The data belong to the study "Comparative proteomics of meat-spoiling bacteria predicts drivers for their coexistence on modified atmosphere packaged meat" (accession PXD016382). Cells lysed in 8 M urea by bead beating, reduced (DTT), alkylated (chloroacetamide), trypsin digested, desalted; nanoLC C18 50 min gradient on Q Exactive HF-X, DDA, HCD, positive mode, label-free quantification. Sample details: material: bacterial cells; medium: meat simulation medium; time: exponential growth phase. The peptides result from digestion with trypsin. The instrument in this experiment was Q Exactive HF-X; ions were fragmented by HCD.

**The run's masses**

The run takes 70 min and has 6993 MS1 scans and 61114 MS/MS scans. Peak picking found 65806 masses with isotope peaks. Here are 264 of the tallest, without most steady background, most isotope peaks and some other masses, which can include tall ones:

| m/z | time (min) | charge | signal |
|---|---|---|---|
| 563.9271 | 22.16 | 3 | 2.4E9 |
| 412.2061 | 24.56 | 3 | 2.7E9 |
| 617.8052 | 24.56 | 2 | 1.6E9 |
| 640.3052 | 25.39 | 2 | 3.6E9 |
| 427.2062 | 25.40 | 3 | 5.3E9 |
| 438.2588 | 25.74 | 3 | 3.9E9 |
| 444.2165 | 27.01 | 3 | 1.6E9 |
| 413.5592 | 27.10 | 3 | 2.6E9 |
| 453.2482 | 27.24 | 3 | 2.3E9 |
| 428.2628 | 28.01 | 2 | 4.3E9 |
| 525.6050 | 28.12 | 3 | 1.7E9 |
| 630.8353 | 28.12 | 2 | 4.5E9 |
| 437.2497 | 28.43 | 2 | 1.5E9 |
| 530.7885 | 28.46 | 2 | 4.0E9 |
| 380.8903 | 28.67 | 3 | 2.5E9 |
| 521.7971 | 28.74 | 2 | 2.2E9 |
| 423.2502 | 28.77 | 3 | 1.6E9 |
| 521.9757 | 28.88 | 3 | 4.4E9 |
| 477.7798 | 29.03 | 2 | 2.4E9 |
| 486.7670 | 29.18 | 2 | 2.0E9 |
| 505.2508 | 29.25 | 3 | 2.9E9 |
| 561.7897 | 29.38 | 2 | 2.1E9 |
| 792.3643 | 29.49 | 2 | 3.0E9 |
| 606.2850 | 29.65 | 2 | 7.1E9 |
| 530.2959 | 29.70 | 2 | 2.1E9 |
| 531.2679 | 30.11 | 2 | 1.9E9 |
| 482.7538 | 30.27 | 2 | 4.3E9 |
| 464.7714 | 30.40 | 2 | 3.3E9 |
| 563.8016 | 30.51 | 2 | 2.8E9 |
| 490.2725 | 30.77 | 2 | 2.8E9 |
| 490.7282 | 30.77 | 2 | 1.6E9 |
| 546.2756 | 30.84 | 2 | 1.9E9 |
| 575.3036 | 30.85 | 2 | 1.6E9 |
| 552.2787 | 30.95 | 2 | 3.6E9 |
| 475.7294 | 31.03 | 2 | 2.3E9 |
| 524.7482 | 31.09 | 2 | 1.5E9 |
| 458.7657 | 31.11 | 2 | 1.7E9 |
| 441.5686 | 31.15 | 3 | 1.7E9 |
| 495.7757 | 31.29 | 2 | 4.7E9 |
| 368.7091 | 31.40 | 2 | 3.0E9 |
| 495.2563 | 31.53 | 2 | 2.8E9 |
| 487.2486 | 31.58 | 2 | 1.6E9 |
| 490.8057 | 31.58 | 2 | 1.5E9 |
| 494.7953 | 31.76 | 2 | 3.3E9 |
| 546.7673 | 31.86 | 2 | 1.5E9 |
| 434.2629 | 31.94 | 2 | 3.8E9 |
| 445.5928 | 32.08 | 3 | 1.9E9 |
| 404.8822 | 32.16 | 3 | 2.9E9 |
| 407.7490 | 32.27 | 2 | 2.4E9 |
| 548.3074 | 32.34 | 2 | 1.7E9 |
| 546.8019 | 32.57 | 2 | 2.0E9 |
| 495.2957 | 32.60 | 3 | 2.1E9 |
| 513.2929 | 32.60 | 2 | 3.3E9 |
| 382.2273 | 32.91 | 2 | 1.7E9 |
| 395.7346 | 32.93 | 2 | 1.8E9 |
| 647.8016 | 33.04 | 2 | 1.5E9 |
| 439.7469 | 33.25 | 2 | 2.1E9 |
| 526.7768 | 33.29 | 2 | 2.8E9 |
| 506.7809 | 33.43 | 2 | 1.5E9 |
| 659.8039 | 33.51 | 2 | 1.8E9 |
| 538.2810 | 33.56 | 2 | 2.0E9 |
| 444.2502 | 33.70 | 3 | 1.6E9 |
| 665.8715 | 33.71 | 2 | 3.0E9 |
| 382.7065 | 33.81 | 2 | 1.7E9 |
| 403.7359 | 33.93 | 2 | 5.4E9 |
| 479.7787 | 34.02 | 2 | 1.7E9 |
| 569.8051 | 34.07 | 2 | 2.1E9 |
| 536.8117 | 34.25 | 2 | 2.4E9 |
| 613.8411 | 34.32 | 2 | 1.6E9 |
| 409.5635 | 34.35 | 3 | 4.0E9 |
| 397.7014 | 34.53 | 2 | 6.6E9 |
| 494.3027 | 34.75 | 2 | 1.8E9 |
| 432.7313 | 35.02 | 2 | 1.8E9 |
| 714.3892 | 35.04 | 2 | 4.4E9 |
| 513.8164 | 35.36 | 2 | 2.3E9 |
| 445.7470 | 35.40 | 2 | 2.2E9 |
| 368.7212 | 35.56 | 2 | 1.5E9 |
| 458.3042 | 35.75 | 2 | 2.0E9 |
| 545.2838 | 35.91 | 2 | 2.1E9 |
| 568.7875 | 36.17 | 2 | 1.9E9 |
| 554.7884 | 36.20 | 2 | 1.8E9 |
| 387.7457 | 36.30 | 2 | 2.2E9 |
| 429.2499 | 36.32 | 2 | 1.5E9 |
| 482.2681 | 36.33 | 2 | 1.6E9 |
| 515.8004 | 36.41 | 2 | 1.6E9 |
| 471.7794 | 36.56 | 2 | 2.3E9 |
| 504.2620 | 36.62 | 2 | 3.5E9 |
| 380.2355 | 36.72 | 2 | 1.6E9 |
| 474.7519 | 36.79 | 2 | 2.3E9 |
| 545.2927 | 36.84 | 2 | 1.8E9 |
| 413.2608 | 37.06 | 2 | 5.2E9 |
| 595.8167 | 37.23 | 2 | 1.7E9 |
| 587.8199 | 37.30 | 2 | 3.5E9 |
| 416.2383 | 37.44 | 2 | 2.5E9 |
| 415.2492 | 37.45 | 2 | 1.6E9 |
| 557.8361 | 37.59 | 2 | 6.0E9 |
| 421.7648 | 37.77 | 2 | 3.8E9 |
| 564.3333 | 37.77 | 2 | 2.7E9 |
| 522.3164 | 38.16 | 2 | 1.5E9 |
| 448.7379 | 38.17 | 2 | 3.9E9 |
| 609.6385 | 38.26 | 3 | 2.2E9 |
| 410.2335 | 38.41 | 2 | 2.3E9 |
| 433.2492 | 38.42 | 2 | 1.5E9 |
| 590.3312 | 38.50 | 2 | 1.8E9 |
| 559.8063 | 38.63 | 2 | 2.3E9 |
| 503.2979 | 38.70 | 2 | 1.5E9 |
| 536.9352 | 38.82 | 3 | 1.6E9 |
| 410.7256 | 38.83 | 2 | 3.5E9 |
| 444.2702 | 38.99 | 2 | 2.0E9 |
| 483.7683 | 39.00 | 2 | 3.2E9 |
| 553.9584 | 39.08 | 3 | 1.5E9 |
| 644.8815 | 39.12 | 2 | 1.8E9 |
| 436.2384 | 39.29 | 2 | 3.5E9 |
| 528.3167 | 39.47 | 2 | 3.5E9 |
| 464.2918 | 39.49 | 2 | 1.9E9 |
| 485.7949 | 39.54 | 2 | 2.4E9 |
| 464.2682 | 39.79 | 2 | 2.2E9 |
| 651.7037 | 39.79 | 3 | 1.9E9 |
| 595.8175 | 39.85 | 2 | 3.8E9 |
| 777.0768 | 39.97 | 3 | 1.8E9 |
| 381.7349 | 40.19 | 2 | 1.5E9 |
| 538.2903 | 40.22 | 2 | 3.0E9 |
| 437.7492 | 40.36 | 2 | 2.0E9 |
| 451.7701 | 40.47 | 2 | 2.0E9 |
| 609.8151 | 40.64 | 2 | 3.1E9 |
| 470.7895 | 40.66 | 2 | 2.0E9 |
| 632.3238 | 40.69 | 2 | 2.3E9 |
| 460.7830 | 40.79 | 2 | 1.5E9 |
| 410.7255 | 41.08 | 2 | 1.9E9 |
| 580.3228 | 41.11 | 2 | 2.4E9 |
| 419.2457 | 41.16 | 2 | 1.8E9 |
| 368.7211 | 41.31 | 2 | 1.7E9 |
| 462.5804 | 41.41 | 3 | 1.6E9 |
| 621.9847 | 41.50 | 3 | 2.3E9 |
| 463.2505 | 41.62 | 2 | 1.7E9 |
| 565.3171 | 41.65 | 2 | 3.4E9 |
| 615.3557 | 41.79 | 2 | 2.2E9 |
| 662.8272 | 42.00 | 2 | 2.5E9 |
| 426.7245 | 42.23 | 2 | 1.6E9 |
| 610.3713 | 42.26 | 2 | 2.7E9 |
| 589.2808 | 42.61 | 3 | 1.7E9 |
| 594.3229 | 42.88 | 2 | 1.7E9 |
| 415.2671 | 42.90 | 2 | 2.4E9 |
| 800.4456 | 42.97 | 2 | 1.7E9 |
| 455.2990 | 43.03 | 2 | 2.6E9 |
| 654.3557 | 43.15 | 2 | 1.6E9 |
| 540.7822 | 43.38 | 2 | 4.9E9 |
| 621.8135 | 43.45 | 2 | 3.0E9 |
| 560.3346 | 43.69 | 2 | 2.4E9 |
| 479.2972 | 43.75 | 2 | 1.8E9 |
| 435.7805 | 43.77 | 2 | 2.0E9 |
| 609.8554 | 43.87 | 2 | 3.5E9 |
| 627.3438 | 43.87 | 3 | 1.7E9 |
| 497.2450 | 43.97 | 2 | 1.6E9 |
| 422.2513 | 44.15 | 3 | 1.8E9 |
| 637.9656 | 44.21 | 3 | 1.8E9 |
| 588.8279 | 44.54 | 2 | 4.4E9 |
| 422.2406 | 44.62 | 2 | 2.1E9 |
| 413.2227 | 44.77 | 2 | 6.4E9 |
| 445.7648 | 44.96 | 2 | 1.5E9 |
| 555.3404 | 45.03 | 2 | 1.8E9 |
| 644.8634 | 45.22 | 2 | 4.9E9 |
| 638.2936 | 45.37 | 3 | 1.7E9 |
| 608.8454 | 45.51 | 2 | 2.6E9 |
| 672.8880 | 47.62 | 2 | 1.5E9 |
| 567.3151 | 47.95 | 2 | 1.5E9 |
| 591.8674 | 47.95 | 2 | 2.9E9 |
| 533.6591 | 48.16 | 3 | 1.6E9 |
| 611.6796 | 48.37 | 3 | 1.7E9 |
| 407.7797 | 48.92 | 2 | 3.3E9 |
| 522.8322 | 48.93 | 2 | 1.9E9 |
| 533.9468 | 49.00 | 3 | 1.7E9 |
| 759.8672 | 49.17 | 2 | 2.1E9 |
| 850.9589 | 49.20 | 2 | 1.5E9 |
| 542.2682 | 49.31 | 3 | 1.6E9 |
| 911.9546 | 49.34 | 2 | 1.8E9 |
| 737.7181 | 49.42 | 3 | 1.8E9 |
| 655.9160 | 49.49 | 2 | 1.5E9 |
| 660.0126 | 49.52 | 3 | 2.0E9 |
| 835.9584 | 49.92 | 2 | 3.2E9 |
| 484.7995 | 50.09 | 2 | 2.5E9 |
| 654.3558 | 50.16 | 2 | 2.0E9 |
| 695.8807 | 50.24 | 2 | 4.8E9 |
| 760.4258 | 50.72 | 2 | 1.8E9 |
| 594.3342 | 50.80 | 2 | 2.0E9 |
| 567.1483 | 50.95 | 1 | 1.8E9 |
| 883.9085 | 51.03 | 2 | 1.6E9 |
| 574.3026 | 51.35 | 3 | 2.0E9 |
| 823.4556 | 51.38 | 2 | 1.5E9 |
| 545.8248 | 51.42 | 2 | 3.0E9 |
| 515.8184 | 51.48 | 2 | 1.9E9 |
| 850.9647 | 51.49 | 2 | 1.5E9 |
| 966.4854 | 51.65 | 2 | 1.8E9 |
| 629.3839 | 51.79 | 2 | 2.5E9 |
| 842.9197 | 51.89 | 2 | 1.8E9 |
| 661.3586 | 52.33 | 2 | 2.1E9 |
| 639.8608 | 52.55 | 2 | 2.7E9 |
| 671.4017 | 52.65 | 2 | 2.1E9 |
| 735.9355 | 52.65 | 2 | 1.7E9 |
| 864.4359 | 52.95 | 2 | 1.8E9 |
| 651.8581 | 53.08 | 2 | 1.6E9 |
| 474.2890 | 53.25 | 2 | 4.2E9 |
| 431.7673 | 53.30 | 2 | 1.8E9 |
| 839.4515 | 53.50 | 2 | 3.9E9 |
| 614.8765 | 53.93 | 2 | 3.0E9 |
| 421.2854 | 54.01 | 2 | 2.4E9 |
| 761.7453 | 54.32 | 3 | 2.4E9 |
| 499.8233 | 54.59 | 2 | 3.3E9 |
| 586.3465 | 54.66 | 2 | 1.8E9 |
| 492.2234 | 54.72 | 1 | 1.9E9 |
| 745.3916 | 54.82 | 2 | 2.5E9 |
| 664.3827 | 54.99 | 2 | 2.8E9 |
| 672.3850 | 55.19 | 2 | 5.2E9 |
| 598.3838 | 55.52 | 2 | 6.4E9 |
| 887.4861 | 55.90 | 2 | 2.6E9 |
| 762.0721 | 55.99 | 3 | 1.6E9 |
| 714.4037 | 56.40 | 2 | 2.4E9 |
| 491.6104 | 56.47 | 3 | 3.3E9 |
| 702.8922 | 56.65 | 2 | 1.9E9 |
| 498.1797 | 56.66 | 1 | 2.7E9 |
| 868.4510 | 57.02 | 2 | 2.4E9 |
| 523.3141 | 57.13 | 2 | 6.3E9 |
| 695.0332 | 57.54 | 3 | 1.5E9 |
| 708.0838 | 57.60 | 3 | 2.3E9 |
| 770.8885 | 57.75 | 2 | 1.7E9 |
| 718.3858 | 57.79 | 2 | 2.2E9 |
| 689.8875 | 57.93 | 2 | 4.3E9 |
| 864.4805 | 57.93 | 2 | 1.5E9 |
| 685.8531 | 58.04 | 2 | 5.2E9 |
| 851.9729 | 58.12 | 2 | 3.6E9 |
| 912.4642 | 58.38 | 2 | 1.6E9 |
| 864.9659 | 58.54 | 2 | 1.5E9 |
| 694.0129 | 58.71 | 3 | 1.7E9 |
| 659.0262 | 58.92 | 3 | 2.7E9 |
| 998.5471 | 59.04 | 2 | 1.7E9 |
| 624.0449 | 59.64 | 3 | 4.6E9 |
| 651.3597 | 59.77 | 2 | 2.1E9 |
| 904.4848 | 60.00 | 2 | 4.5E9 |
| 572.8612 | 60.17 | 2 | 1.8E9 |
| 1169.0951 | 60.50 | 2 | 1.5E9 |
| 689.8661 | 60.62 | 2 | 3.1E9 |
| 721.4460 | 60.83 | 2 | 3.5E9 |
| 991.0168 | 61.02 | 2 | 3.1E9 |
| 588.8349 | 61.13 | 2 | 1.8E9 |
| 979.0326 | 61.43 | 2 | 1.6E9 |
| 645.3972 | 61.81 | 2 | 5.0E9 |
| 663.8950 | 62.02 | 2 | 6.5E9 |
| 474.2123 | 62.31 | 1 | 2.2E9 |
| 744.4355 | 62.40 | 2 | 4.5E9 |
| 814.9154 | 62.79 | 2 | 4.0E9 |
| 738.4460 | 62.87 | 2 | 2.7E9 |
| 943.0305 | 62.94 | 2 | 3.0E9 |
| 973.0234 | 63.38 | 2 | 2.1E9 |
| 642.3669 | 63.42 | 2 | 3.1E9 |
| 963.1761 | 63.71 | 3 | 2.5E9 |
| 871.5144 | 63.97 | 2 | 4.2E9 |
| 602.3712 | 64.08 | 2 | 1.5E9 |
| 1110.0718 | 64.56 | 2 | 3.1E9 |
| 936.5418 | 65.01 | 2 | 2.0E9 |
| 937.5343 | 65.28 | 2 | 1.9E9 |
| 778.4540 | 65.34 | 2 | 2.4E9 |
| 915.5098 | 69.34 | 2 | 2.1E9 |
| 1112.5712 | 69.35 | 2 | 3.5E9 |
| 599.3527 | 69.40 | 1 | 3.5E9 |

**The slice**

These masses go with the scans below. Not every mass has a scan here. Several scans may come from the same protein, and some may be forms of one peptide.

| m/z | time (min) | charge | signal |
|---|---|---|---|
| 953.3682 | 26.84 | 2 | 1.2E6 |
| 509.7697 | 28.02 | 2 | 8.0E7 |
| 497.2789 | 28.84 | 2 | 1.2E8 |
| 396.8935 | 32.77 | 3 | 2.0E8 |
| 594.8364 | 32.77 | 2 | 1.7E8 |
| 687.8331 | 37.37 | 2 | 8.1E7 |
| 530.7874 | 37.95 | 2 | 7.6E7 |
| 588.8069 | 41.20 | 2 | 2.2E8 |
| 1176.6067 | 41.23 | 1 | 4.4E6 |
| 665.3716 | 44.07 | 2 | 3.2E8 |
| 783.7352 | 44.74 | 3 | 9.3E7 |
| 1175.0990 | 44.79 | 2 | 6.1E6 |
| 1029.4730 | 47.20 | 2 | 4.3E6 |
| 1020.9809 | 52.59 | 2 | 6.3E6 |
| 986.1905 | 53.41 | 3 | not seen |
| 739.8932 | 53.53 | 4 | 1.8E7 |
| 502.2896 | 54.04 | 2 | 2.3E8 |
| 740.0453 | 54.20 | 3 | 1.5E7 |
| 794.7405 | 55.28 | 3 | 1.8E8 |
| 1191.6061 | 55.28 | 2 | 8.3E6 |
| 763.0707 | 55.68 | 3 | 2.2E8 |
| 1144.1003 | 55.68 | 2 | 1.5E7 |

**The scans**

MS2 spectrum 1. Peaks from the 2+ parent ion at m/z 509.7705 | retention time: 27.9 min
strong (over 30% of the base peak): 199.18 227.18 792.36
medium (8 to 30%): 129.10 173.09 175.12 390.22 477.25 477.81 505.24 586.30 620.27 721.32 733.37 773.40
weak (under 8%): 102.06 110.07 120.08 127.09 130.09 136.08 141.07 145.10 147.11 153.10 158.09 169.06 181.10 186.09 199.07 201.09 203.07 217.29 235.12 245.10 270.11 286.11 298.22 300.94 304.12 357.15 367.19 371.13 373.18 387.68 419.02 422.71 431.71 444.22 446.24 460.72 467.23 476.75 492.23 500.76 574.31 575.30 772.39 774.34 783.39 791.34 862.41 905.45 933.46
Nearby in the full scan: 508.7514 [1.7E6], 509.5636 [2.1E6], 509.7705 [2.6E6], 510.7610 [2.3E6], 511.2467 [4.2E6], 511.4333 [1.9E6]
Interpretation: LIATDDGSAR
How sure: 0.99
Other contenders: none in contention
Assigned peaks: 145.10 is AT-CO internal, 158.09 is y1-NH3, 173.09 is AT internal, 175.12 is y1, 199.18 is a2, 227.18 is b2, 298.22 is b3, 373.18 is y4-NH3, 387.68 is y8-H2O 2+, 390.22 is y4, 444.22 is y9-H2O 2+, 500.76 is precursor-H2O 2+, 505.24 is y5, 620.27 is y6, 721.32 is y7, 774.34 is y8-H2O, 792.36 is y8, 905.45 is y9

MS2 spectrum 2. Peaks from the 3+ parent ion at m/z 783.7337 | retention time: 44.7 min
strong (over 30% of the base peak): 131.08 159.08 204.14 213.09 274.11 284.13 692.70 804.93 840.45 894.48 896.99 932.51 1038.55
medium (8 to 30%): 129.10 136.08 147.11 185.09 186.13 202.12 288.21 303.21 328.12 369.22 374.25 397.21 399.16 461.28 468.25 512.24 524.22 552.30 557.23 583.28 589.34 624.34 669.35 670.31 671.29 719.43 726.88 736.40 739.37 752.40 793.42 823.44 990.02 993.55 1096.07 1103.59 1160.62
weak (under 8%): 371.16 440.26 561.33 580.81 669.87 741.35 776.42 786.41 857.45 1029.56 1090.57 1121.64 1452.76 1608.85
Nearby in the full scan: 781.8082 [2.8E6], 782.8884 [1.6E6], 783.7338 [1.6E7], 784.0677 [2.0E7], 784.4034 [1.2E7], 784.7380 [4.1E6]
Interpretation: SADPDALAGVDTDKVAAYQSAVGK
How sure: 0.99
Other contenders: none in contention
Assigned peaks: 129.10 is y1-H2O, 131.08 is a2, 136.08 is Imm-Y, 147.11 is y1, 159.08 is b2, 185.09 is DP-CO internal, 186.13 is y2-H2O, 204.14 is y2, 213.09 is DP internal, 274.11 is b3, 284.13 is ADP internal, 303.21 is y3, 328.12 is DPD internal, 371.16 is b4, 374.25 is y4, 397.21 is PDAL internal, 399.16 is ADPD internal, 461.28 is y5, 468.25 is PDALA internal, 557.23 is b6, 561.33 is y11 2+, 589.34 is y6, 670.31 is b7, 692.70 is y21 3+, 726.88 is y14 2+, 741.35 is b8, 752.40 is y7, 776.42 is y15 2+, 804.93 is y16 2+, 823.44 is y8, 840.45 is y17 2+, 894.48 is y9, 896.99 is y18 2+, 932.51 is y19 2+, 990.02 is y20 2+, 993.55 is y10, 1038.55 is y21 2+, 1096.07 is y22 2+, 1121.64 is y11, 1452.76 is y14, 1608.85 is y16

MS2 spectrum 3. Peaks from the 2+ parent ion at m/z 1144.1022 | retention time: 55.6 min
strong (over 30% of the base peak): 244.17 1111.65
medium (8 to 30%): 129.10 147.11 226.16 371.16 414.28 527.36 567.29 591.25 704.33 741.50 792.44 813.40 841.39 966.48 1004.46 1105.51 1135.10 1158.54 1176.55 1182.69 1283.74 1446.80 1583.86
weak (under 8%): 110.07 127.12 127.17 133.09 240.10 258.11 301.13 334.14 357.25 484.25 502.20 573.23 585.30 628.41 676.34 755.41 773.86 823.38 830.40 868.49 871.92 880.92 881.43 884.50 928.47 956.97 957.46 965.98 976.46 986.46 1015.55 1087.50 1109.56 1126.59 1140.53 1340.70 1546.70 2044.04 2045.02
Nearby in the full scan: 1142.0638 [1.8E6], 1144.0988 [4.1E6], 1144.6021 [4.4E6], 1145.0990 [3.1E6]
Interpretation: EQFDALHYTAPGTDLTIGLPK
How sure: 0.99
Other contenders: none in contention
Assigned peaks: 110.07 is Imm-H, 129.10 is y1-H2O, 147.11 is y1, 226.16 is y2-H2O, 240.10 is b2-H2O, 244.17 is y2, 258.11 is b2, 301.13 is HY internal, 334.14 is FDA internal, 357.25 is y3, 371.16 is PGTD internal, 414.28 is y4, 484.25 is PGTDL internal, 502.20 is b4-H2O, 527.36 is y5, 573.23 is b5-H2O, 585.30 is PGTDLT internal, 591.25 is b5, 628.41 is y6, 676.34 is a6, 704.33 is b6, 741.50 is y7, 773.86 is b14 2+, 792.44 is y15 2+, 813.40 is a7, 823.38 is b7-H2O, 830.40 is b15 2+, 841.39 is b7, 871.92 is b16-H2O 2+, 880.92 is b16 2+, 881.43 is b16 2+ iso1, 884.50 is y17 2+, 956.97 is b18-H2O 2+, 957.46 is b18-NH3 2+, 965.98 is b18 2+, 966.48 is b18 2+ iso1, 976.46 is a8, 986.46 is b8-H2O, 1004.46 is b8, 1015.55 is y19 2+, 1087.50 is b9-H2O, 1105.51 is b9, 1111.65 is y11, 1135.10 is precursor-H2O 2+, 1158.54 is b10-H2O, 1176.55 is b10, 1182.69 is y12, 1283.74 is y13, 1446.80 is y14, 1546.70 is b14, 1583.86 is y15, 2044.04 is b19

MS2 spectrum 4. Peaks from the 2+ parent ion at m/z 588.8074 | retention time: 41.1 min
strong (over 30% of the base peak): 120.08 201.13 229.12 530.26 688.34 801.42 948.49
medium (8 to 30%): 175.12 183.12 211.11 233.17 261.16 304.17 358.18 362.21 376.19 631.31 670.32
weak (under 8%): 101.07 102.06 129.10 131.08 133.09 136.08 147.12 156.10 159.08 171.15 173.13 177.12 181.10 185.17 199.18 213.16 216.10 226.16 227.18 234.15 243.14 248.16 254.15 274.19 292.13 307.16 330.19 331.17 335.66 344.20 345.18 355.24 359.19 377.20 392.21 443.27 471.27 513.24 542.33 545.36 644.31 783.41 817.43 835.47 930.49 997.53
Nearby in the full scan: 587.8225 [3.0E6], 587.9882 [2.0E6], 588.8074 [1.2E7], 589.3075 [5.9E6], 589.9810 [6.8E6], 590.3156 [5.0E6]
Interpretation: EVFLGTPEER
How sure: 0.99
Other contenders: none in contention
Assigned peaks: 102.06 is a1, 120.08 is Imm-F, 131.08 is GT-CO internal, 159.08 is GT internal, 175.12 is y1, 201.13 is a2, 211.11 is b2-H2O, 229.12 is b2, 233.17 is FL-CO internal, 261.16 is FL internal, 304.17 is y2, 307.16 is y5-H2O 2+, 335.66 is y6-H2O 2+, 358.18 is b3-H2O, 376.19 is b3, 392.21 is y7-H2O 2+, 471.27 is b4-H2O, 513.24 is y4-NH3, 530.26 is y4, 631.31 is y5, 670.32 is y6-H2O, 688.34 is y6, 783.41 is y7-H2O, 801.42 is y7, 930.49 is y8-H2O, 948.49 is y8

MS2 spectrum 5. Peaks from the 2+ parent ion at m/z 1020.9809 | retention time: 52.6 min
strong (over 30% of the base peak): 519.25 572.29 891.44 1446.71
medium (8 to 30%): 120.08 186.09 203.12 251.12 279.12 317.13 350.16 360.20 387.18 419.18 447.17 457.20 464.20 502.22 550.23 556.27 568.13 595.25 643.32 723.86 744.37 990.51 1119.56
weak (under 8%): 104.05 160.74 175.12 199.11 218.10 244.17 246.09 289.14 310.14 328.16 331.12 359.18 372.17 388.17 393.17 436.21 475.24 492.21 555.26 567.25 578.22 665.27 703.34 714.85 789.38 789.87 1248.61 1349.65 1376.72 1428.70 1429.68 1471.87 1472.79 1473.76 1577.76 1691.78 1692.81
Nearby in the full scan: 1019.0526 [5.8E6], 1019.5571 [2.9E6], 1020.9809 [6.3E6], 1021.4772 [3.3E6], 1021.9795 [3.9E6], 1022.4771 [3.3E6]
Interpretation: FMANMPTEEVFTAPDANR
How sure: 0.99
Other contenders: none in contention
Assigned peaks: 104.05 is Imm-M, 120.08 is Imm-F, 175.12 is y1, 186.09 is AN internal, 199.11 is PT internal, 218.10 is NM-CO internal, 246.09 is NM internal, 251.12 is a2, 279.12 is b2, 310.14 is PTE-H2O internal, 317.13 is MAN internal, 328.16 is PTE internal, 350.16 is b3, 360.20 is y3, 436.21 is a4, 447.17 is b4-NH3, 457.20 is PTEE internal, 464.20 is b4, 475.24 is y4, 555.26 is y5-NH3, 556.27 is PTEEV internal, 567.25 is a5, 572.29 is y5, 578.22 is b5-NH3, 595.25 is b5, 643.32 is y6, 703.34 is PTEEVF internal, 714.85 is y13-H2O 2+, 723.86 is y13 2+, 744.37 is y7, 789.38 is y14 2+, 891.44 is y8, 990.51 is y9, 1119.56 is y10, 1248.61 is y11, 1349.65 is y12, 1428.70 is y13-H2O, 1429.68 is y13-NH3, 1446.71 is y13, 1577.76 is y14, 1691.78 is y15

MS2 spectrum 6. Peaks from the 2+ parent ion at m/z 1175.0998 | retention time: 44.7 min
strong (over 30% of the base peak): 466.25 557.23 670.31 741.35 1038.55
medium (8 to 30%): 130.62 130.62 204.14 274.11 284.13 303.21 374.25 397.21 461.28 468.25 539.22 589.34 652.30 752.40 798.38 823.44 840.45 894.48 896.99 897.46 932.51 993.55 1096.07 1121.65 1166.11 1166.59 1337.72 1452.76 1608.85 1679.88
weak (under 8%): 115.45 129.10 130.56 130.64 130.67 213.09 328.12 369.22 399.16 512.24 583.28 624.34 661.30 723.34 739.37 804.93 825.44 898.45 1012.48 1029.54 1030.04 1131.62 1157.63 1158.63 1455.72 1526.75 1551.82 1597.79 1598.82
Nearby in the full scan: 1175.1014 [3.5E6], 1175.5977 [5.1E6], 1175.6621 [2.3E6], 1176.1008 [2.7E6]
Same neutral mass as scan 2, at another charge and at about the same time. Recurring here: that scan's y14, y16, y16 2+, y17 2+, y18 2+, y19 2+, y21 2+ and y22 2+.
Interpretation: SADPDALAGVDTDKVAAYQSAVGK
How sure: 0.99
Other contenders: none in contention
Assigned peaks: 129.10 is y1-H2O, 204.14 is y2, 213.09 is DP internal, 274.11 is b3, 284.13 is ADP internal, 303.21 is y3, 328.12 is DPD internal, 374.25 is y4, 397.21 is PDAL internal, 399.16 is ADPD internal, 461.28 is y5, 468.25 is PDALA internal, 539.22 is b6-H2O, 557.23 is b6, 589.34 is y6, 652.30 is b7-H2O, 670.31 is b7, 723.34 is b8-H2O, 741.35 is b8, 752.40 is y7, 798.38 is b9, 804.93 is y16 2+, 823.44 is y8, 840.45 is y17 2+, 894.48 is y9, 896.99 is y18 2+, 932.51 is y19 2+, 993.55 is y10, 1012.48 is b11, 1029.54 is y21-H2O 2+, 1030.04 is y21-NH3 2+, 1038.55 is y21 2+, 1096.07 is y22 2+, 1121.65 is y11, 1166.59 is precursor-NH3 2+, 1337.72 is y13, 1452.76 is y14, 1455.72 is b15, 1526.75 is b16, 1551.82 is y15, 1597.79 is b17, 1608.85 is y16, 1679.88 is y17

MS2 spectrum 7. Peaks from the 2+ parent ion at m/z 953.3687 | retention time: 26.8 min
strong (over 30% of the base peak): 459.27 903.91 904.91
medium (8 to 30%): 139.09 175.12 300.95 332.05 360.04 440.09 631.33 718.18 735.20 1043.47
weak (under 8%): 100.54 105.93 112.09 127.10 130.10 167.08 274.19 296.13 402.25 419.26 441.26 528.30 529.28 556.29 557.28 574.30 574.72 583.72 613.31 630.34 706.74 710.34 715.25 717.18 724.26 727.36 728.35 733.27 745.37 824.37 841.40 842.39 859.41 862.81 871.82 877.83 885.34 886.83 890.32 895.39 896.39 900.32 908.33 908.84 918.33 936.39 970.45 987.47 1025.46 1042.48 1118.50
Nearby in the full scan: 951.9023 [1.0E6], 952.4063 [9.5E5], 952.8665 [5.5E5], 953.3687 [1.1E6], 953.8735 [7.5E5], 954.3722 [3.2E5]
Interpretation: unidentified

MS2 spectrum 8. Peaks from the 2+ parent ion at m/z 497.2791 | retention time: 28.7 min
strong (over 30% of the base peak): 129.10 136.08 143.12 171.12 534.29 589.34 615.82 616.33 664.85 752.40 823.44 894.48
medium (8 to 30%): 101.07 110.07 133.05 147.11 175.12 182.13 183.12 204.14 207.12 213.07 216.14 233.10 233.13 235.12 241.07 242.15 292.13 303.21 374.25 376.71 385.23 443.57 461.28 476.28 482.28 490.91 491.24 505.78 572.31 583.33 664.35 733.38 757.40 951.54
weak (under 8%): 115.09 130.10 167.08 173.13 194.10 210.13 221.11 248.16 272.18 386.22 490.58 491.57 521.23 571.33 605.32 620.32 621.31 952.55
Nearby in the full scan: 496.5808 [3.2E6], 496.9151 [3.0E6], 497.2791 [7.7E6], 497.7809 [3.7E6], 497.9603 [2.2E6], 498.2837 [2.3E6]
Against scan 2, the neutral mass is about 1355.64 Da lighter. The peaks in common include that scan's y2, y3, y4, y5, y6, y7, y8 and y9.
Interpretation: VAAYQSAVGK
How sure: 0.99
Other contenders: none in contention
Assigned peaks: 101.07 is Imm-Q, 129.10 is y1-H2O, 136.08 is Imm-Y, 143.12 is a2, 147.11 is y1, 171.12 is b2, 204.14 is y2, 242.15 is b3, 292.13 is YQ internal, 303.21 is y3, 374.25 is y4, 376.71 is y7 2+, 461.28 is y5, 571.33 is y6-H2O, 572.31 is y6-NH3, 589.34 is y6, 620.32 is b6, 752.40 is y7, 823.44 is y8, 894.48 is y9

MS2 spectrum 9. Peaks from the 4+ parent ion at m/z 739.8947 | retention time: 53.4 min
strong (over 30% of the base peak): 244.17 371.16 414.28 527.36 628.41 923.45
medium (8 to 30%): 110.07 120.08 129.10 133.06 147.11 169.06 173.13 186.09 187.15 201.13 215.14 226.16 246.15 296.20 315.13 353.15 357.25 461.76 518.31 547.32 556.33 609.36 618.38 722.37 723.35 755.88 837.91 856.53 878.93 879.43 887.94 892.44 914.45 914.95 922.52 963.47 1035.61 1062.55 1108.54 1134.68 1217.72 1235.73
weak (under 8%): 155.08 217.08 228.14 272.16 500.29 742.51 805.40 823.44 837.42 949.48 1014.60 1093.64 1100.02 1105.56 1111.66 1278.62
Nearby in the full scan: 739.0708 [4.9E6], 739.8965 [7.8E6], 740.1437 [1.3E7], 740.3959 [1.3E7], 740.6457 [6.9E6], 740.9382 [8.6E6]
Compared with scan 3, this peptide measures about 669.36 Da heavier. Shared peaks include scan 3's y1, y2, y3, y4, y5, y6 and y11. Shifted by that mass, divided by the ion's charge: scan 3's b14 2+ to 1108.54 (b20 2+ here).
Interpretation: ANELNKEQFDALHYTAPGTDLTIGLPK
How sure: 0.99
Other contenders: none in contention
Assigned peaks: 110.07 is Imm-H, 120.08 is Imm-F, 129.10 is y1-H2O, 147.11 is y1, 155.08 is PG internal, 169.06 is b2-NH3, 186.09 is b2, 187.15 is LT-CO internal, 215.14 is LT internal, 217.08 is TD internal, 226.16 is y2-H2O, 228.14 is LN internal, 244.17 is y2, 272.16 is TIG internal, 315.13 is b3, 357.25 is y3, 371.16 is PGTD internal, 414.28 is y4, 527.36 is y5, 547.32 is y11-H2O 2+, 556.33 is y11 2+, 628.41 is y6, 755.88 is b13 2+, 837.42 is b14 2+, 837.91 is b14 2+ iso1, 856.53 is y8, 878.93 is b15-H2O 2+, 879.43 is b15-NH3 2+, 887.94 is b15 2+, 914.45 is b16-H2O 2+, 914.95 is b16-NH3 2+, 923.45 is b16 2+, 963.47 is b17-NH3 2+, 1014.60 is y10, 1093.64 is y11-H2O, 1100.02 is b20-NH3 2+, 1108.54 is b20 2+, 1111.66 is y11

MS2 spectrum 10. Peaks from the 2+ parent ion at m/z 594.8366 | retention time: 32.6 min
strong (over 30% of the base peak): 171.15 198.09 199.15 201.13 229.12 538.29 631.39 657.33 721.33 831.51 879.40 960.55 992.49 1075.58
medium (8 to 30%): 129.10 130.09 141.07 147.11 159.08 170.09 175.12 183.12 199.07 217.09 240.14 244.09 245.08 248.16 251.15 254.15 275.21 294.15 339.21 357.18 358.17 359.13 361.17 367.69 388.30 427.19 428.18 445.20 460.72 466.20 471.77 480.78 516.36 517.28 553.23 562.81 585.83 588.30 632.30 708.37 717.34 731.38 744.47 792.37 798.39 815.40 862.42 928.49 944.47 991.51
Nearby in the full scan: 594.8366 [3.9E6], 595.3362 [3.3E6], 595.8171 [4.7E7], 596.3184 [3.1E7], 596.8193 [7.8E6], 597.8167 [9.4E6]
Interpretation: IDESIDQIKK
How sure: 0.99
Other contenders: none in contention
Assigned peaks: 129.10 is y1-H2O, 130.09 is y1-NH3, 147.11 is y1, 201.13 is a2, 229.12 is b2, 275.21 is y2, 358.17 is b3, 388.30 is y3, 427.19 is b4-H2O, 445.20 is b4, 471.77 is y8-H2O 2+, 480.78 is y8 2+, 516.36 is y4, 538.29 is y9 2+, 585.83 is precursor-H2O 2+, 631.39 is y5, 744.47 is y6, 831.51 is y7, 960.55 is y8, 1075.58 is y9
Probably mixed in: VVISAPASGDM(ox)K/2 at m/z 595.82, with 199.15 is b2, 294.15 is y2, 553.23 is y5, 721.33 is y7, 792.37 is y8, 879.40 is y9, 992.49 is y10

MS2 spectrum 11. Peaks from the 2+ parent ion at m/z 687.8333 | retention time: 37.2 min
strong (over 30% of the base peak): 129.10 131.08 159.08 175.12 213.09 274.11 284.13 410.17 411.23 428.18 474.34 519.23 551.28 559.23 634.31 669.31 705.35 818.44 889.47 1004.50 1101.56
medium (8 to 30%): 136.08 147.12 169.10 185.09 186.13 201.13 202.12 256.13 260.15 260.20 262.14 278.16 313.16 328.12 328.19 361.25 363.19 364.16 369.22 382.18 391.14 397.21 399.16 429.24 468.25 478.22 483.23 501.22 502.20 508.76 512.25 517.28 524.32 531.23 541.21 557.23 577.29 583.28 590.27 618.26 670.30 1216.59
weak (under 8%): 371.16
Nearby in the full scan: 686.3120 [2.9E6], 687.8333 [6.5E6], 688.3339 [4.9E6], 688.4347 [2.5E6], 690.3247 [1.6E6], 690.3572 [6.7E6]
Against scan 2, the neutral mass is about 974.53 Da lighter. Recurring here: that scan's b2, b3, b4, b6 and y1. Shifted by that mass, divided by the ion's charge: scan 2's y14 to 478.22 (y4 here), y16 to 634.31 (y6 here), y21 2+ to 551.28 (y11 2+ here).
Interpretation: SADPDALAGVDTDK
How sure: 0.99
Other contenders: none in contention
Assigned peaks: 129.10 is y1-H2O, 131.08 is a2, 147.12 is y1, 159.08 is b2, 185.09 is DP-CO internal, 213.09 is DP internal, 262.14 is y2, 274.11 is b3, 284.13 is ADP internal, 328.12 is DPD internal, 363.19 is y3, 371.16 is b4, 397.21 is PDAL internal, 399.16 is ADPD internal, 468.25 is PDALA internal, 478.22 is y4, 551.28 is y11 2+, 557.23 is b6, 577.29 is y5, 634.31 is y6, 705.35 is y7, 818.44 is y8, 889.47 is y9, 1004.50 is y10, 1101.56 is y11, 1216.59 is y12

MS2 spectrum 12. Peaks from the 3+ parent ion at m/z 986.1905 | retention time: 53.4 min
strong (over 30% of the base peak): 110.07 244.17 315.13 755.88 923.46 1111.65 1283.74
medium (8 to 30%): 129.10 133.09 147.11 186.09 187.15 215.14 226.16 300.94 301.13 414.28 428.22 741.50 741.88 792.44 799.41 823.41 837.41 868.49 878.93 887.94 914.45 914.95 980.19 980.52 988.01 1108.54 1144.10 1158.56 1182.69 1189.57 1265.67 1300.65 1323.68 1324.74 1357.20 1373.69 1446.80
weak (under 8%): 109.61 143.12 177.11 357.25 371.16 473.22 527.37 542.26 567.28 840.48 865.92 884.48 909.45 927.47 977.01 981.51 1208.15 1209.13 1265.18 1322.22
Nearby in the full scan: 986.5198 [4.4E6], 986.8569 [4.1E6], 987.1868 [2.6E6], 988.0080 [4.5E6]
Same neutral mass as scan 9, in a different charge state and at about the same time. The peaks in common include that scan's b16 2+, b20 2+, y1, y2, y3, y4, y5 and y11.
Interpretation: ANELNKEQFDALHYTAPGTDLTIGLPK
How sure: 0.99
Other contenders: none in contention
Assigned peaks: 110.07 is Imm-H, 129.10 is y1-H2O, 147.11 is y1, 186.09 is b2, 187.15 is LT-CO internal, 215.14 is LT internal, 226.16 is y2-H2O, 244.17 is y2, 301.13 is HY internal, 315.13 is b3, 357.25 is y3, 371.16 is PGTD internal, 414.28 is y4, 428.22 is b4, 473.22 is HYTA internal, 527.37 is y5, 542.26 is b5, 741.50 is y7, 755.88 is b13 2+, 792.44 is y15 2+, 799.41 is b7, 837.41 is b14 2+, 878.93 is b15-H2O 2+, 887.94 is b15 2+, 909.45 is b8-H2O, 914.45 is b16-H2O 2+, 914.95 is b16-H2O 2+ iso1, 923.46 is b16 2+, 927.47 is b8, 980.19 is precursor-H2O 3+, 980.52 is precursor-NH3 3+, 1108.54 is b20 2+, 1111.65 is y11, 1144.10 is y21 2+, 1182.69 is y12, 1189.57 is b10, 1208.15 is y22 2+, 1265.18 is y23 2+, 1283.74 is y13, 1300.65 is b24 2+, 1357.20 is b25 2+, 1373.69 is b12, 1446.80 is y14

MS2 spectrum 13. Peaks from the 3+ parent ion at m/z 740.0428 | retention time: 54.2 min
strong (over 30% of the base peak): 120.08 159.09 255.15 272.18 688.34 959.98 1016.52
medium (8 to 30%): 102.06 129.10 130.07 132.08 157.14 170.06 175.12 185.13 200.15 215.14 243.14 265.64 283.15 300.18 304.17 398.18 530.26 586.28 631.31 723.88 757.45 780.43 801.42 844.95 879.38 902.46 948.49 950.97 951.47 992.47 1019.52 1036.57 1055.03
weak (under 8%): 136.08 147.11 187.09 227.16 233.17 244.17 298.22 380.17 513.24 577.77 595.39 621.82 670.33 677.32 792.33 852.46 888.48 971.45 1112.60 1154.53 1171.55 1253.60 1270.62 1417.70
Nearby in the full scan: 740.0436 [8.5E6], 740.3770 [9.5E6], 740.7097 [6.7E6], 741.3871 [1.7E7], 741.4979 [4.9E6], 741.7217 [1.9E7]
Compared with scan 4, the neutral mass is about 1041.51 Da heavier. The peaks in common include scan 4's y1, y2, y4, y5, y6, y7 and y8. Shifted by that mass: scan 4's b2 to 1270.62 (b10 here), b3 to 1417.70 (b11 here).
Interpretation: WLDDEINREVFLGTPEER
How sure: 0.99
Other contenders: none in contention
Assigned peaks: 102.06 is Imm-E, 120.08 is Imm-F, 159.09 is Imm-W, 175.12 is y1, 265.64 is y4 2+, 272.18 is a2, 300.18 is b2, 304.17 is y2, 513.24 is y4-NH3, 530.26 is y4, 577.77 is b9-NH3 2+, 586.28 is b9 2+, 631.31 is y5, 670.33 is y6-H2O, 688.34 is y6, 723.88 is y12 2+, 780.43 is y13 2+, 801.42 is y7, 844.95 is y14 2+, 902.46 is y15 2+, 948.49 is y8, 950.97 is y16-H2O 2+, 951.47 is y16-NH3 2+, 959.98 is y16 2+, 1016.52 is y17 2+, 1154.53 is b9-NH3, 1171.55 is b9, 1253.60 is b10-NH3, 1270.62 is b10, 1417.70 is b11
Probably mixed in: ELGVDKVELELLSDDTENAK/3 at m/z 739.72, with 147.11 is y1, 243.14 is b2, 677.32 is y6, 879.38 is y8, 992.47 is y9, 1112.60 is b10

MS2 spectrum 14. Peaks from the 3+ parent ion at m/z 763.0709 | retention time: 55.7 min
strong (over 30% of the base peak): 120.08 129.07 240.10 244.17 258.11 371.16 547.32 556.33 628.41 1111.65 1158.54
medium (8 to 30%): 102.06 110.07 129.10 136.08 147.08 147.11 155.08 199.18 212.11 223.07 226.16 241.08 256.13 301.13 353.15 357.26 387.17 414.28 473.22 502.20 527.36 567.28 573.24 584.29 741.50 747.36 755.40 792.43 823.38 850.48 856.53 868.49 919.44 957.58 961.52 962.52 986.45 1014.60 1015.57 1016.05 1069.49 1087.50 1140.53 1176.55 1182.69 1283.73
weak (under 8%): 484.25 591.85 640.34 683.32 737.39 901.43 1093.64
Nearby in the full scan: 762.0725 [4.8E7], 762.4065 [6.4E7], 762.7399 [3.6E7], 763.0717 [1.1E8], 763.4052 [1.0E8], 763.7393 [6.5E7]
Same neutral mass as scan 3, at another charge and at about the same time. Recurring here: that scan's y4, y5, y6, y7, y11, y12, y13 and y15 2+.
Interpretation: EQFDALHYTAPGTDLTIGLPK
How sure: 0.99
Other contenders: none in contention
Assigned peaks: 102.06 is a1, 110.07 is Imm-H, 120.08 is Imm-F, 129.10 is y1-H2O, 136.08 is Imm-Y, 147.11 is y1, 155.08 is PG internal, 226.16 is y2-H2O, 240.10 is b2-H2O, 241.08 is b2-NH3, 244.17 is y2, 256.13 is PGT internal, 258.11 is b2, 301.13 is HY internal, 357.26 is y3, 371.16 is PGTD internal, 387.17 is b3-H2O, 414.28 is y4, 473.22 is HYTA internal, 484.25 is PGTDL internal, 502.20 is b4-H2O, 527.36 is y5, 547.32 is y11-H2O 2+, 556.33 is y11 2+, 573.24 is b5-H2O, 591.85 is y12 2+, 628.41 is y6, 741.50 is y7, 792.43 is y15 2+, 823.38 is b7-H2O, 856.53 is y8, 957.58 is y9, 986.45 is b8-H2O, 1014.60 is y10, 1087.50 is b9-H2O, 1093.64 is y11-H2O, 1111.65 is y11, 1158.54 is b10-H2O, 1176.55 is b10, 1182.69 is y12, 1283.73 is y13

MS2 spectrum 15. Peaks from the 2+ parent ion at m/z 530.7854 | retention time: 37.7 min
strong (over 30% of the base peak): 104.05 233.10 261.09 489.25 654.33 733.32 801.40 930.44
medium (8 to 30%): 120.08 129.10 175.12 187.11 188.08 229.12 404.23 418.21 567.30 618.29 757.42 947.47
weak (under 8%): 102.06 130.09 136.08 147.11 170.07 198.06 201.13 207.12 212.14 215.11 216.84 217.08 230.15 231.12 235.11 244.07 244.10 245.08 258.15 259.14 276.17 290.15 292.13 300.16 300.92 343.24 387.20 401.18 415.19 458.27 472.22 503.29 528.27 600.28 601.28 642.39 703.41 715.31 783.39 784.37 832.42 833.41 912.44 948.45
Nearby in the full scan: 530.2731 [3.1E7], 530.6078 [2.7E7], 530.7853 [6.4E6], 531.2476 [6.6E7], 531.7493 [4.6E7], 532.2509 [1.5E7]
Relative to scan 10, the neutral mass is about 128.10 Da lighter. The peaks in common include scan 10's b2 and y1. Moved by the same mass: that scan's y5 to 503.29 (y4 here), y7 to 703.41 (y6 here).
Interpretation: IDESIDQIK
How sure: 0.85
Other contenders: LEDSLQVEK [0.05]
The fragments do not clearly separate these candidates.
Assigned peaks for the first candidate: 102.06 is Imm-E, 129.10 is y1-H2O, 130.09 is y1-NH3, 147.11 is y1, 201.13 is a2, 229.12 is b2, 503.29 is y4, 703.41 is y6, 930.44 is y8-NH3
Probably mixed in: TKIDALDVDEAQDR/3 at m/z 530.27, with 175.12 is y1, 230.15 is b2, 290.15 is y2, 343.24 is b3, 418.21 is y3, 458.27 is b4, 489.25 is y4, 618.29 is y5, 642.39 is b6, 733.32 is y6, 757.42 is b7

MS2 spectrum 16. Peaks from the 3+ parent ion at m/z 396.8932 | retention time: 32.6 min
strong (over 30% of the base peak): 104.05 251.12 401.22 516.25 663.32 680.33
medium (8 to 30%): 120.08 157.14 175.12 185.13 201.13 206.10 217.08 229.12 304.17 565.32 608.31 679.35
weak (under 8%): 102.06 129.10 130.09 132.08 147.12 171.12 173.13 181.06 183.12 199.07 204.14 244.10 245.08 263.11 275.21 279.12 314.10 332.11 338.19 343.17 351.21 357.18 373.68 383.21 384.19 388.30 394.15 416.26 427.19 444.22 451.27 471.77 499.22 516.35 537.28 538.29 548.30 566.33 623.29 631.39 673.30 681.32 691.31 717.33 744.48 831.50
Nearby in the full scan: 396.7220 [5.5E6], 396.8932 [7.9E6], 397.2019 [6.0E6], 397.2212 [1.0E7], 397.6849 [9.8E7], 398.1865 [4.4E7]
Same neutral mass as scan 10, in a different charge state and at about the same time. The peaks in common include that scan's y1, y2, y3, y4, y5, y6, y7 and y9 2+.
Interpretation: IDESIDQIKK
How sure: 0.90
Other contenders: none in contention
Assigned peaks: 102.06 is Imm-E, 129.10 is y1-H2O, 130.09 is y1-NH3, 147.12 is y1, 201.13 is a2, 229.12 is b2, 275.21 is y2, 388.30 is y3, 416.26 is y7 2+, 427.19 is b4-H2O, 471.77 is y8-H2O 2+, 516.35 is y4, 538.29 is y9 2+, 631.39 is y5, 744.48 is y6, 831.50 is y7

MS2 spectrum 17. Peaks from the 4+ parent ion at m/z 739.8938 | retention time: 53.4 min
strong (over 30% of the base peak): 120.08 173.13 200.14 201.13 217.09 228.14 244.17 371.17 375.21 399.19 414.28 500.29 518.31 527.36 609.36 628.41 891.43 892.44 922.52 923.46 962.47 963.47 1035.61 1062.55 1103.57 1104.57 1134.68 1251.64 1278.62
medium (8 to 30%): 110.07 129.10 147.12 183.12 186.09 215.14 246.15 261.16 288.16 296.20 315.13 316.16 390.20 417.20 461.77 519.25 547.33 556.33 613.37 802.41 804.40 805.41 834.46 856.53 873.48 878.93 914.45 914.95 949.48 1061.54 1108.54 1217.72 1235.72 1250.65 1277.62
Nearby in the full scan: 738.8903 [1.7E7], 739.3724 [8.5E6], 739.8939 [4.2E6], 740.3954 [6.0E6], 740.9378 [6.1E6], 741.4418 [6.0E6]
Same neutral mass as scan 12, at another charge and at about the same time. Shared peaks include that scan's b2, b3, b16 2+, b20 2+, y1, y2, y4 and y5.
Interpretation: ANELNKEQFDALHYTAPGTDLTIGLPK
How sure: 0.90
Other contenders: none in contention
Assigned peaks: 110.07 is Imm-H, 120.08 is Imm-F, 129.10 is y1-H2O, 147.12 is y1, 186.09 is b2, 244.17 is y2, 315.13 is b3, 414.28 is y4, 527.36 is y5, 547.33 is y11-H2O 2+, 556.33 is y11 2+, 628.41 is y6, 856.53 is y8, 878.93 is b15-H2O 2+, 914.45 is b16-H2O 2+, 914.95 is b16-NH3 2+, 923.46 is b16 2+, 963.47 is b17-NH3 2+, 1108.54 is b20 2+
Probably mixed in: SLSEVASWVEENK/2 at m/z 739.37, with 201.13 is b2, 261.16 is y2, 288.16 is b3, 390.20 is y3, 519.25 is y4, 804.40 is y6, 891.43 is y7, 962.47 is y8, 1061.54 is y9, 1277.62 is y11

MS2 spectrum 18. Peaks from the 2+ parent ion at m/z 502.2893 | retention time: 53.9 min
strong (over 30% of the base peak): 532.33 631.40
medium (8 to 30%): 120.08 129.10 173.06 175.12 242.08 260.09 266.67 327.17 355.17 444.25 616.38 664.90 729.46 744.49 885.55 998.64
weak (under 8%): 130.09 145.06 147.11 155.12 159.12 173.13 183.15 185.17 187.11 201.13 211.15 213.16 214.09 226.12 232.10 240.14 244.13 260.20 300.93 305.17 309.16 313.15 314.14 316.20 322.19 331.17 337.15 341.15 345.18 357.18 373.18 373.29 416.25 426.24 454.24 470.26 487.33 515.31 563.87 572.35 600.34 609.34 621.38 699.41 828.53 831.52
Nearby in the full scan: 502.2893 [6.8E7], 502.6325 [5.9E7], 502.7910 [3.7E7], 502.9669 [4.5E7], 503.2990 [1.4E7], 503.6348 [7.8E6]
Interpretation: DGSIVPIFR
How sure: 0.99
Other contenders: none in contention
Assigned peaks: 120.08 is Imm-F, 145.06 is a2, 173.06 is b2, 173.13 is SI-CO internal, 175.12 is y1, 183.15 is PI-CO internal, 185.17 is IV-CO internal, 201.13 is SI internal, 211.15 is PI internal, 213.16 is IV internal, 232.10 is a3, 242.08 is b3-H2O, 260.09 is b3, 266.67 is y4 2+, 305.17 is y2-NH3, 316.20 is y5 2+, 322.19 is y2, 345.18 is a4, 355.17 is b4-H2O, 373.18 is b4, 454.24 is b5-H2O, 515.31 is y4-NH3, 532.33 is y4, 631.40 is y5, 744.49 is y6, 831.52 is y7

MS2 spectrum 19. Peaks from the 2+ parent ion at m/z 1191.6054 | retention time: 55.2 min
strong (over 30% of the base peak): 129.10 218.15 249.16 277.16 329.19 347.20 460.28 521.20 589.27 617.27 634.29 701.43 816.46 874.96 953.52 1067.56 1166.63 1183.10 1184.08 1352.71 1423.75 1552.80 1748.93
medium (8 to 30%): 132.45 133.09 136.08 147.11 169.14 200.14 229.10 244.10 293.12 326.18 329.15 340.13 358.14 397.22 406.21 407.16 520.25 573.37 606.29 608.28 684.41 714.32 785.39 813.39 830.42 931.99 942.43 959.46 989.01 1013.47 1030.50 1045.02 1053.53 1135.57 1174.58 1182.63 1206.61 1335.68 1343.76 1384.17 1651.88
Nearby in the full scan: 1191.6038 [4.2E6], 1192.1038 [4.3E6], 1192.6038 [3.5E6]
Interpretation: IYENNPVEAWVNHDQLLEAK
How sure: 0.99
Other contenders: none in contention
Assigned peaks: 129.10 is y1-H2O, 136.08 is Imm-Y, 147.11 is y1, 200.14 is y2-H2O, 218.15 is y2, 229.10 is NN internal, 244.10 is EN internal, 249.16 is a2, 277.16 is b2, 293.12 is YE internal, 326.18 is PVE internal, 329.19 is y3-H2O, 340.13 is ENN-H2O internal, 347.20 is y3, 358.14 is ENN internal, 397.22 is PVEA internal, 406.21 is b3, 407.16 is YEN internal, 460.28 is y4, 520.25 is b4, 573.37 is y5, 606.29 is a5, 617.27 is b5-NH3, 634.29 is b5, 684.41 is y6-NH3, 701.43 is y6, 714.32 is b6-NH3, 813.39 is b7-NH3, 816.46 is y7, 830.42 is b7, 874.96 is y15 2+, 931.99 is y16 2+, 942.43 is b8-NH3, 953.52 is y8, 959.46 is b8, 989.01 is y17 2+, 1013.47 is b9-NH3, 1030.50 is b9, 1045.02 is y18-NH3 2+, 1053.53 is y18 2+, 1067.56 is y9, 1166.63 is y10, 1183.10 is precursor-NH3 2+, 1335.68 is y11-NH3, 1352.71 is y11, 1423.75 is y12, 1552.80 is y13, 1651.88 is y14, 1748.93 is y15

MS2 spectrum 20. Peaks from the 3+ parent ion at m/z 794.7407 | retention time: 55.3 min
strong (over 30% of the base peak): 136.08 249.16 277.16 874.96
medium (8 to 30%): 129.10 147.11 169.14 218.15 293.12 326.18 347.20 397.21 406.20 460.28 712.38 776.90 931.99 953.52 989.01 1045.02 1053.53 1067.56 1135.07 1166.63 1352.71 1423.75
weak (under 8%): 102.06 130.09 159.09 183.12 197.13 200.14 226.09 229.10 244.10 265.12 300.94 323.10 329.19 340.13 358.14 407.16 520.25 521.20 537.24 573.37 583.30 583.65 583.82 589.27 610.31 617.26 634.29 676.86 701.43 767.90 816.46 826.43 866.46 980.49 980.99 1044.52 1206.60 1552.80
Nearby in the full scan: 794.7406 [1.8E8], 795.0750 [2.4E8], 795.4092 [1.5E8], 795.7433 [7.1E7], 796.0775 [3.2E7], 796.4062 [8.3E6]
Same neutral mass as scan 19, at another charge and at about the same time. Shared peaks include that scan's y10, y11, y12, y13, y15 2+, y16 2+, y17 2+ and y18 2+.
Interpretation: IYENNPVEAWVNHDQLLEAK
How sure: 0.99
Other contenders: none in contention
Assigned peaks: 102.06 is Imm-E, 129.10 is y1-H2O, 130.09 is y1-NH3, 136.08 is Imm-Y, 147.11 is y1, 159.09 is Imm-W, 169.14 is PV-CO internal, 197.13 is PV internal, 200.14 is y2-H2O, 218.15 is y2, 226.09 is EN-H2O internal, 229.10 is NN internal, 244.10 is EN internal, 249.16 is a2, 265.12 is YE-CO internal, 277.16 is b2, 293.12 is YE internal, 326.18 is PVE internal, 329.19 is y3-H2O, 340.13 is ENN-H2O internal, 347.20 is y3, 358.14 is ENN internal, 397.21 is PVEA internal, 406.20 is b3, 407.16 is YEN internal, 460.28 is y4, 520.25 is b4, 521.20 is YENN internal, 573.37 is y5, 583.30 is PVEAW internal, 583.82 is y10 2+, 617.26 is b5-NH3, 634.29 is b5, 676.86 is y11 2+, 701.43 is y6, 712.38 is y12 2+, 767.90 is y13-H2O 2+, 776.90 is y13 2+, 816.46 is y7, 826.43 is y14 2+, 866.46 is y15-NH3 2+, 874.96 is y15 2+, 931.99 is y16 2+, 953.52 is y8, 980.49 is y17-NH3 2+, 980.99 is y17-NH3 2+ iso1, 989.01 is y17 2+, 1044.52 is y18-H2O 2+, 1045.02 is y18-NH3 2+, 1053.53 is y18 2+, 1067.56 is y9, 1135.07 is y19 2+, 1166.63 is y10, 1352.71 is y11, 1423.75 is y12, 1552.80 is y13

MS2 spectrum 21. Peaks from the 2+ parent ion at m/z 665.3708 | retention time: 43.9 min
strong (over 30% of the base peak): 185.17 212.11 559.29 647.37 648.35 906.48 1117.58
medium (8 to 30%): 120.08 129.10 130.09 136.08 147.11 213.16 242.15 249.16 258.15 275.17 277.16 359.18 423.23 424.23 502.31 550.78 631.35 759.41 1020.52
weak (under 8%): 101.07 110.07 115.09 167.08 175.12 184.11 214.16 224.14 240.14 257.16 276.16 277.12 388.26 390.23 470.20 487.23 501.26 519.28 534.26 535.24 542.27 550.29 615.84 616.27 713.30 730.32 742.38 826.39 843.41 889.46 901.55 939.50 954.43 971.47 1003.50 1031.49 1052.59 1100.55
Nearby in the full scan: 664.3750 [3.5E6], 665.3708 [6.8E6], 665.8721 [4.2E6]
Interpretation: VLPNFQENLQK
How sure: 0.99
Other contenders: none in contention
Assigned peaks: 101.07 is Imm-Q, 120.08 is Imm-F, 129.10 is y1-H2O, 130.09 is y1-NH3, 147.11 is y1, 184.11 is PN-CO internal, 185.17 is a2, 212.11 is PN internal, 213.16 is b2, 214.16 is LQ-CO internal, 242.15 is LQ internal, 257.16 is y2-H2O, 258.15 is y2-NH3, 275.17 is y2, 359.18 is PNF internal, 388.26 is y3, 487.23 is PNFQ internal, 502.31 is y4, 550.29 is y9-H2O 2+, 550.78 is y9-NH3 2+, 559.29 is y9 2+, 615.84 is y10 2+, 631.35 is y5, 730.32 is PNFQEN internal, 742.38 is y6-NH3, 759.41 is y6, 906.48 is y7, 1003.50 is y8-NH3, 1020.52 is y8, 1100.55 is y9-NH3, 1117.58 is y9

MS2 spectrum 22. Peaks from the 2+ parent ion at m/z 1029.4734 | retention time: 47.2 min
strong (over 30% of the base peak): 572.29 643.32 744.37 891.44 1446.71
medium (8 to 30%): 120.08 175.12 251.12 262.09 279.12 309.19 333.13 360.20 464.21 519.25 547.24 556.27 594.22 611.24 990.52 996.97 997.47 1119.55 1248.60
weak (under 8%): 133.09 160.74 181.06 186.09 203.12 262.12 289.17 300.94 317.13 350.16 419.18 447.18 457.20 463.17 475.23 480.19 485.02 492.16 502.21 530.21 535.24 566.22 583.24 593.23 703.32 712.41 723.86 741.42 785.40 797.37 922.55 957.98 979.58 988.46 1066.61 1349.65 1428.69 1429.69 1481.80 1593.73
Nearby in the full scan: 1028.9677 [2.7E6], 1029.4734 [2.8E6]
Interpretation: FMANM(ox)PTEEVFTAPDANR via the M+1 peak
How sure: 0.99
Other contenders: none in contention
Assigned peaks: 120.08 is Imm-F, 175.12 is y1, 186.09 is AN internal, 251.12 is a2, 262.09 is NM(ox) internal, 279.12 is b2, 289.17 is y2, 317.13 is MAN internal, 333.13 is ANM(ox) internal, 350.16 is b3, 360.20 is y3, 447.18 is b4-NH3, 457.20 is PTEE internal, 475.23 is y4, 547.24 is b5-CH4SO, 556.27 is PTEEV internal, 572.29 is y5, 583.24 is a5, 593.23 is b5-H2O, 594.22 is b5-NH3, 611.24 is b5, 643.32 is y6, 723.86 is y13 2+, 744.37 is y7, 797.37 is y14 2+, 891.44 is y8, 990.52 is y9, 996.97 is precursor-CH4SO 2+, 997.47 is precursor-CH4SO 2+ iso1, 1119.55 is y10, 1248.60 is y11, 1349.65 is y12, 1428.69 is y13-H2O, 1429.69 is y13-NH3, 1446.71 is y13, 1593.73 is y14

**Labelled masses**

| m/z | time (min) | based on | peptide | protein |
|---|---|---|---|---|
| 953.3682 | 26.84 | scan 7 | unknown | - |
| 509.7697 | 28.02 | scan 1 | LIATDDGSAR | Aminopeptidase (A0A2R7ZYV4) |
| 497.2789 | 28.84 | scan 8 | VAAYQSAVGK | Aminopeptidase (A0A2R7ZYV4) |
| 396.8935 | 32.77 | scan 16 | IDESIDQIKK | Aminopeptidase (A0A2R7ZYV4) |
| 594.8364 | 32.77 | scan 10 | IDESIDQIKK | Aminopeptidase (A0A2R7ZYV4) |
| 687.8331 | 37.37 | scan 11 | SADPDALAGVDTDK | Aminopeptidase (A0A2R7ZYV4) |
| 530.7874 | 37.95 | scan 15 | IDESIDQIK | Aminopeptidase (A0A2R7ZYV4) |
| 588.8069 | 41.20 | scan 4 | EVFLGTPEER | Aminopeptidase (A0A2R7ZYV4) |
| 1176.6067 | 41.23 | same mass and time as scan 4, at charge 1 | EVFLGTPEER | Aminopeptidase (A0A2R7ZYV4) |
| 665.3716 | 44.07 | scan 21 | VLPNFQENLQK | Aminopeptidase (A0A2R7ZYV4) |
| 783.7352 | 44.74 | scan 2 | SADPDALAGVDTDKVAAYQSAVGK | Aminopeptidase (A0A2R7ZYV4) |
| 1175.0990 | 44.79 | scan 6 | SADPDALAGVDTDKVAAYQSAVGK | Aminopeptidase (A0A2R7ZYV4) |
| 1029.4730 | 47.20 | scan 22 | FMANM(ox)PTEEVFTAPDANR via the M+1 peak | Aminopeptidase (A0A2R7ZYV4) |
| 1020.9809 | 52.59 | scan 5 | FMANMPTEEVFTAPDANR | Aminopeptidase (A0A2R7ZYV4) |
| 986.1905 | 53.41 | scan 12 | ANELNKEQFDALHYTAPGTDLTIGLPK | Aminopeptidase (A0A2R7ZYV4) |
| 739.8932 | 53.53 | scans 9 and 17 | ANELNKEQFDALHYTAPGTDLTIGLPK | Aminopeptidase (A0A2R7ZYV4) |
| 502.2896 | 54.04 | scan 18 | DGSIVPIFR | Aminopeptidase (A0A2R7ZYV4) |
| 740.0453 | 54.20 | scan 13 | WLDDEINREVFLGTPEER | Aminopeptidase (A0A2R7ZYV4) |
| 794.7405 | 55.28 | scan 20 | IYENNPVEAWVNHDQLLEAK | Aminopeptidase (A0A2R7ZYV4) |
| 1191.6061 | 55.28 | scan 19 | IYENNPVEAWVNHDQLLEAK | Aminopeptidase (A0A2R7ZYV4) |
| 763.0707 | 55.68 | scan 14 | EQFDALHYTAPGTDLTIGLPK | Aminopeptidase (A0A2R7ZYV4) |
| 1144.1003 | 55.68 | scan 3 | EQFDALHYTAPGTDLTIGLPK | Aminopeptidase (A0A2R7ZYV4) |

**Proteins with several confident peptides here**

- Scans 1, 2, 3, 4, 5, 6, 8, 9, 10, 11, 12, 13, 14, 15, 16, 17, 18, 19, 20, 21 and 22: 14 peptides of Aminopeptidase (CKN69_01890, A0A2R7ZYV4). These scans cover residues 2-12, 61-78, 87-96, 105-128, 182-228, 245-262, 307-316 and 399-407 of its 412 residues.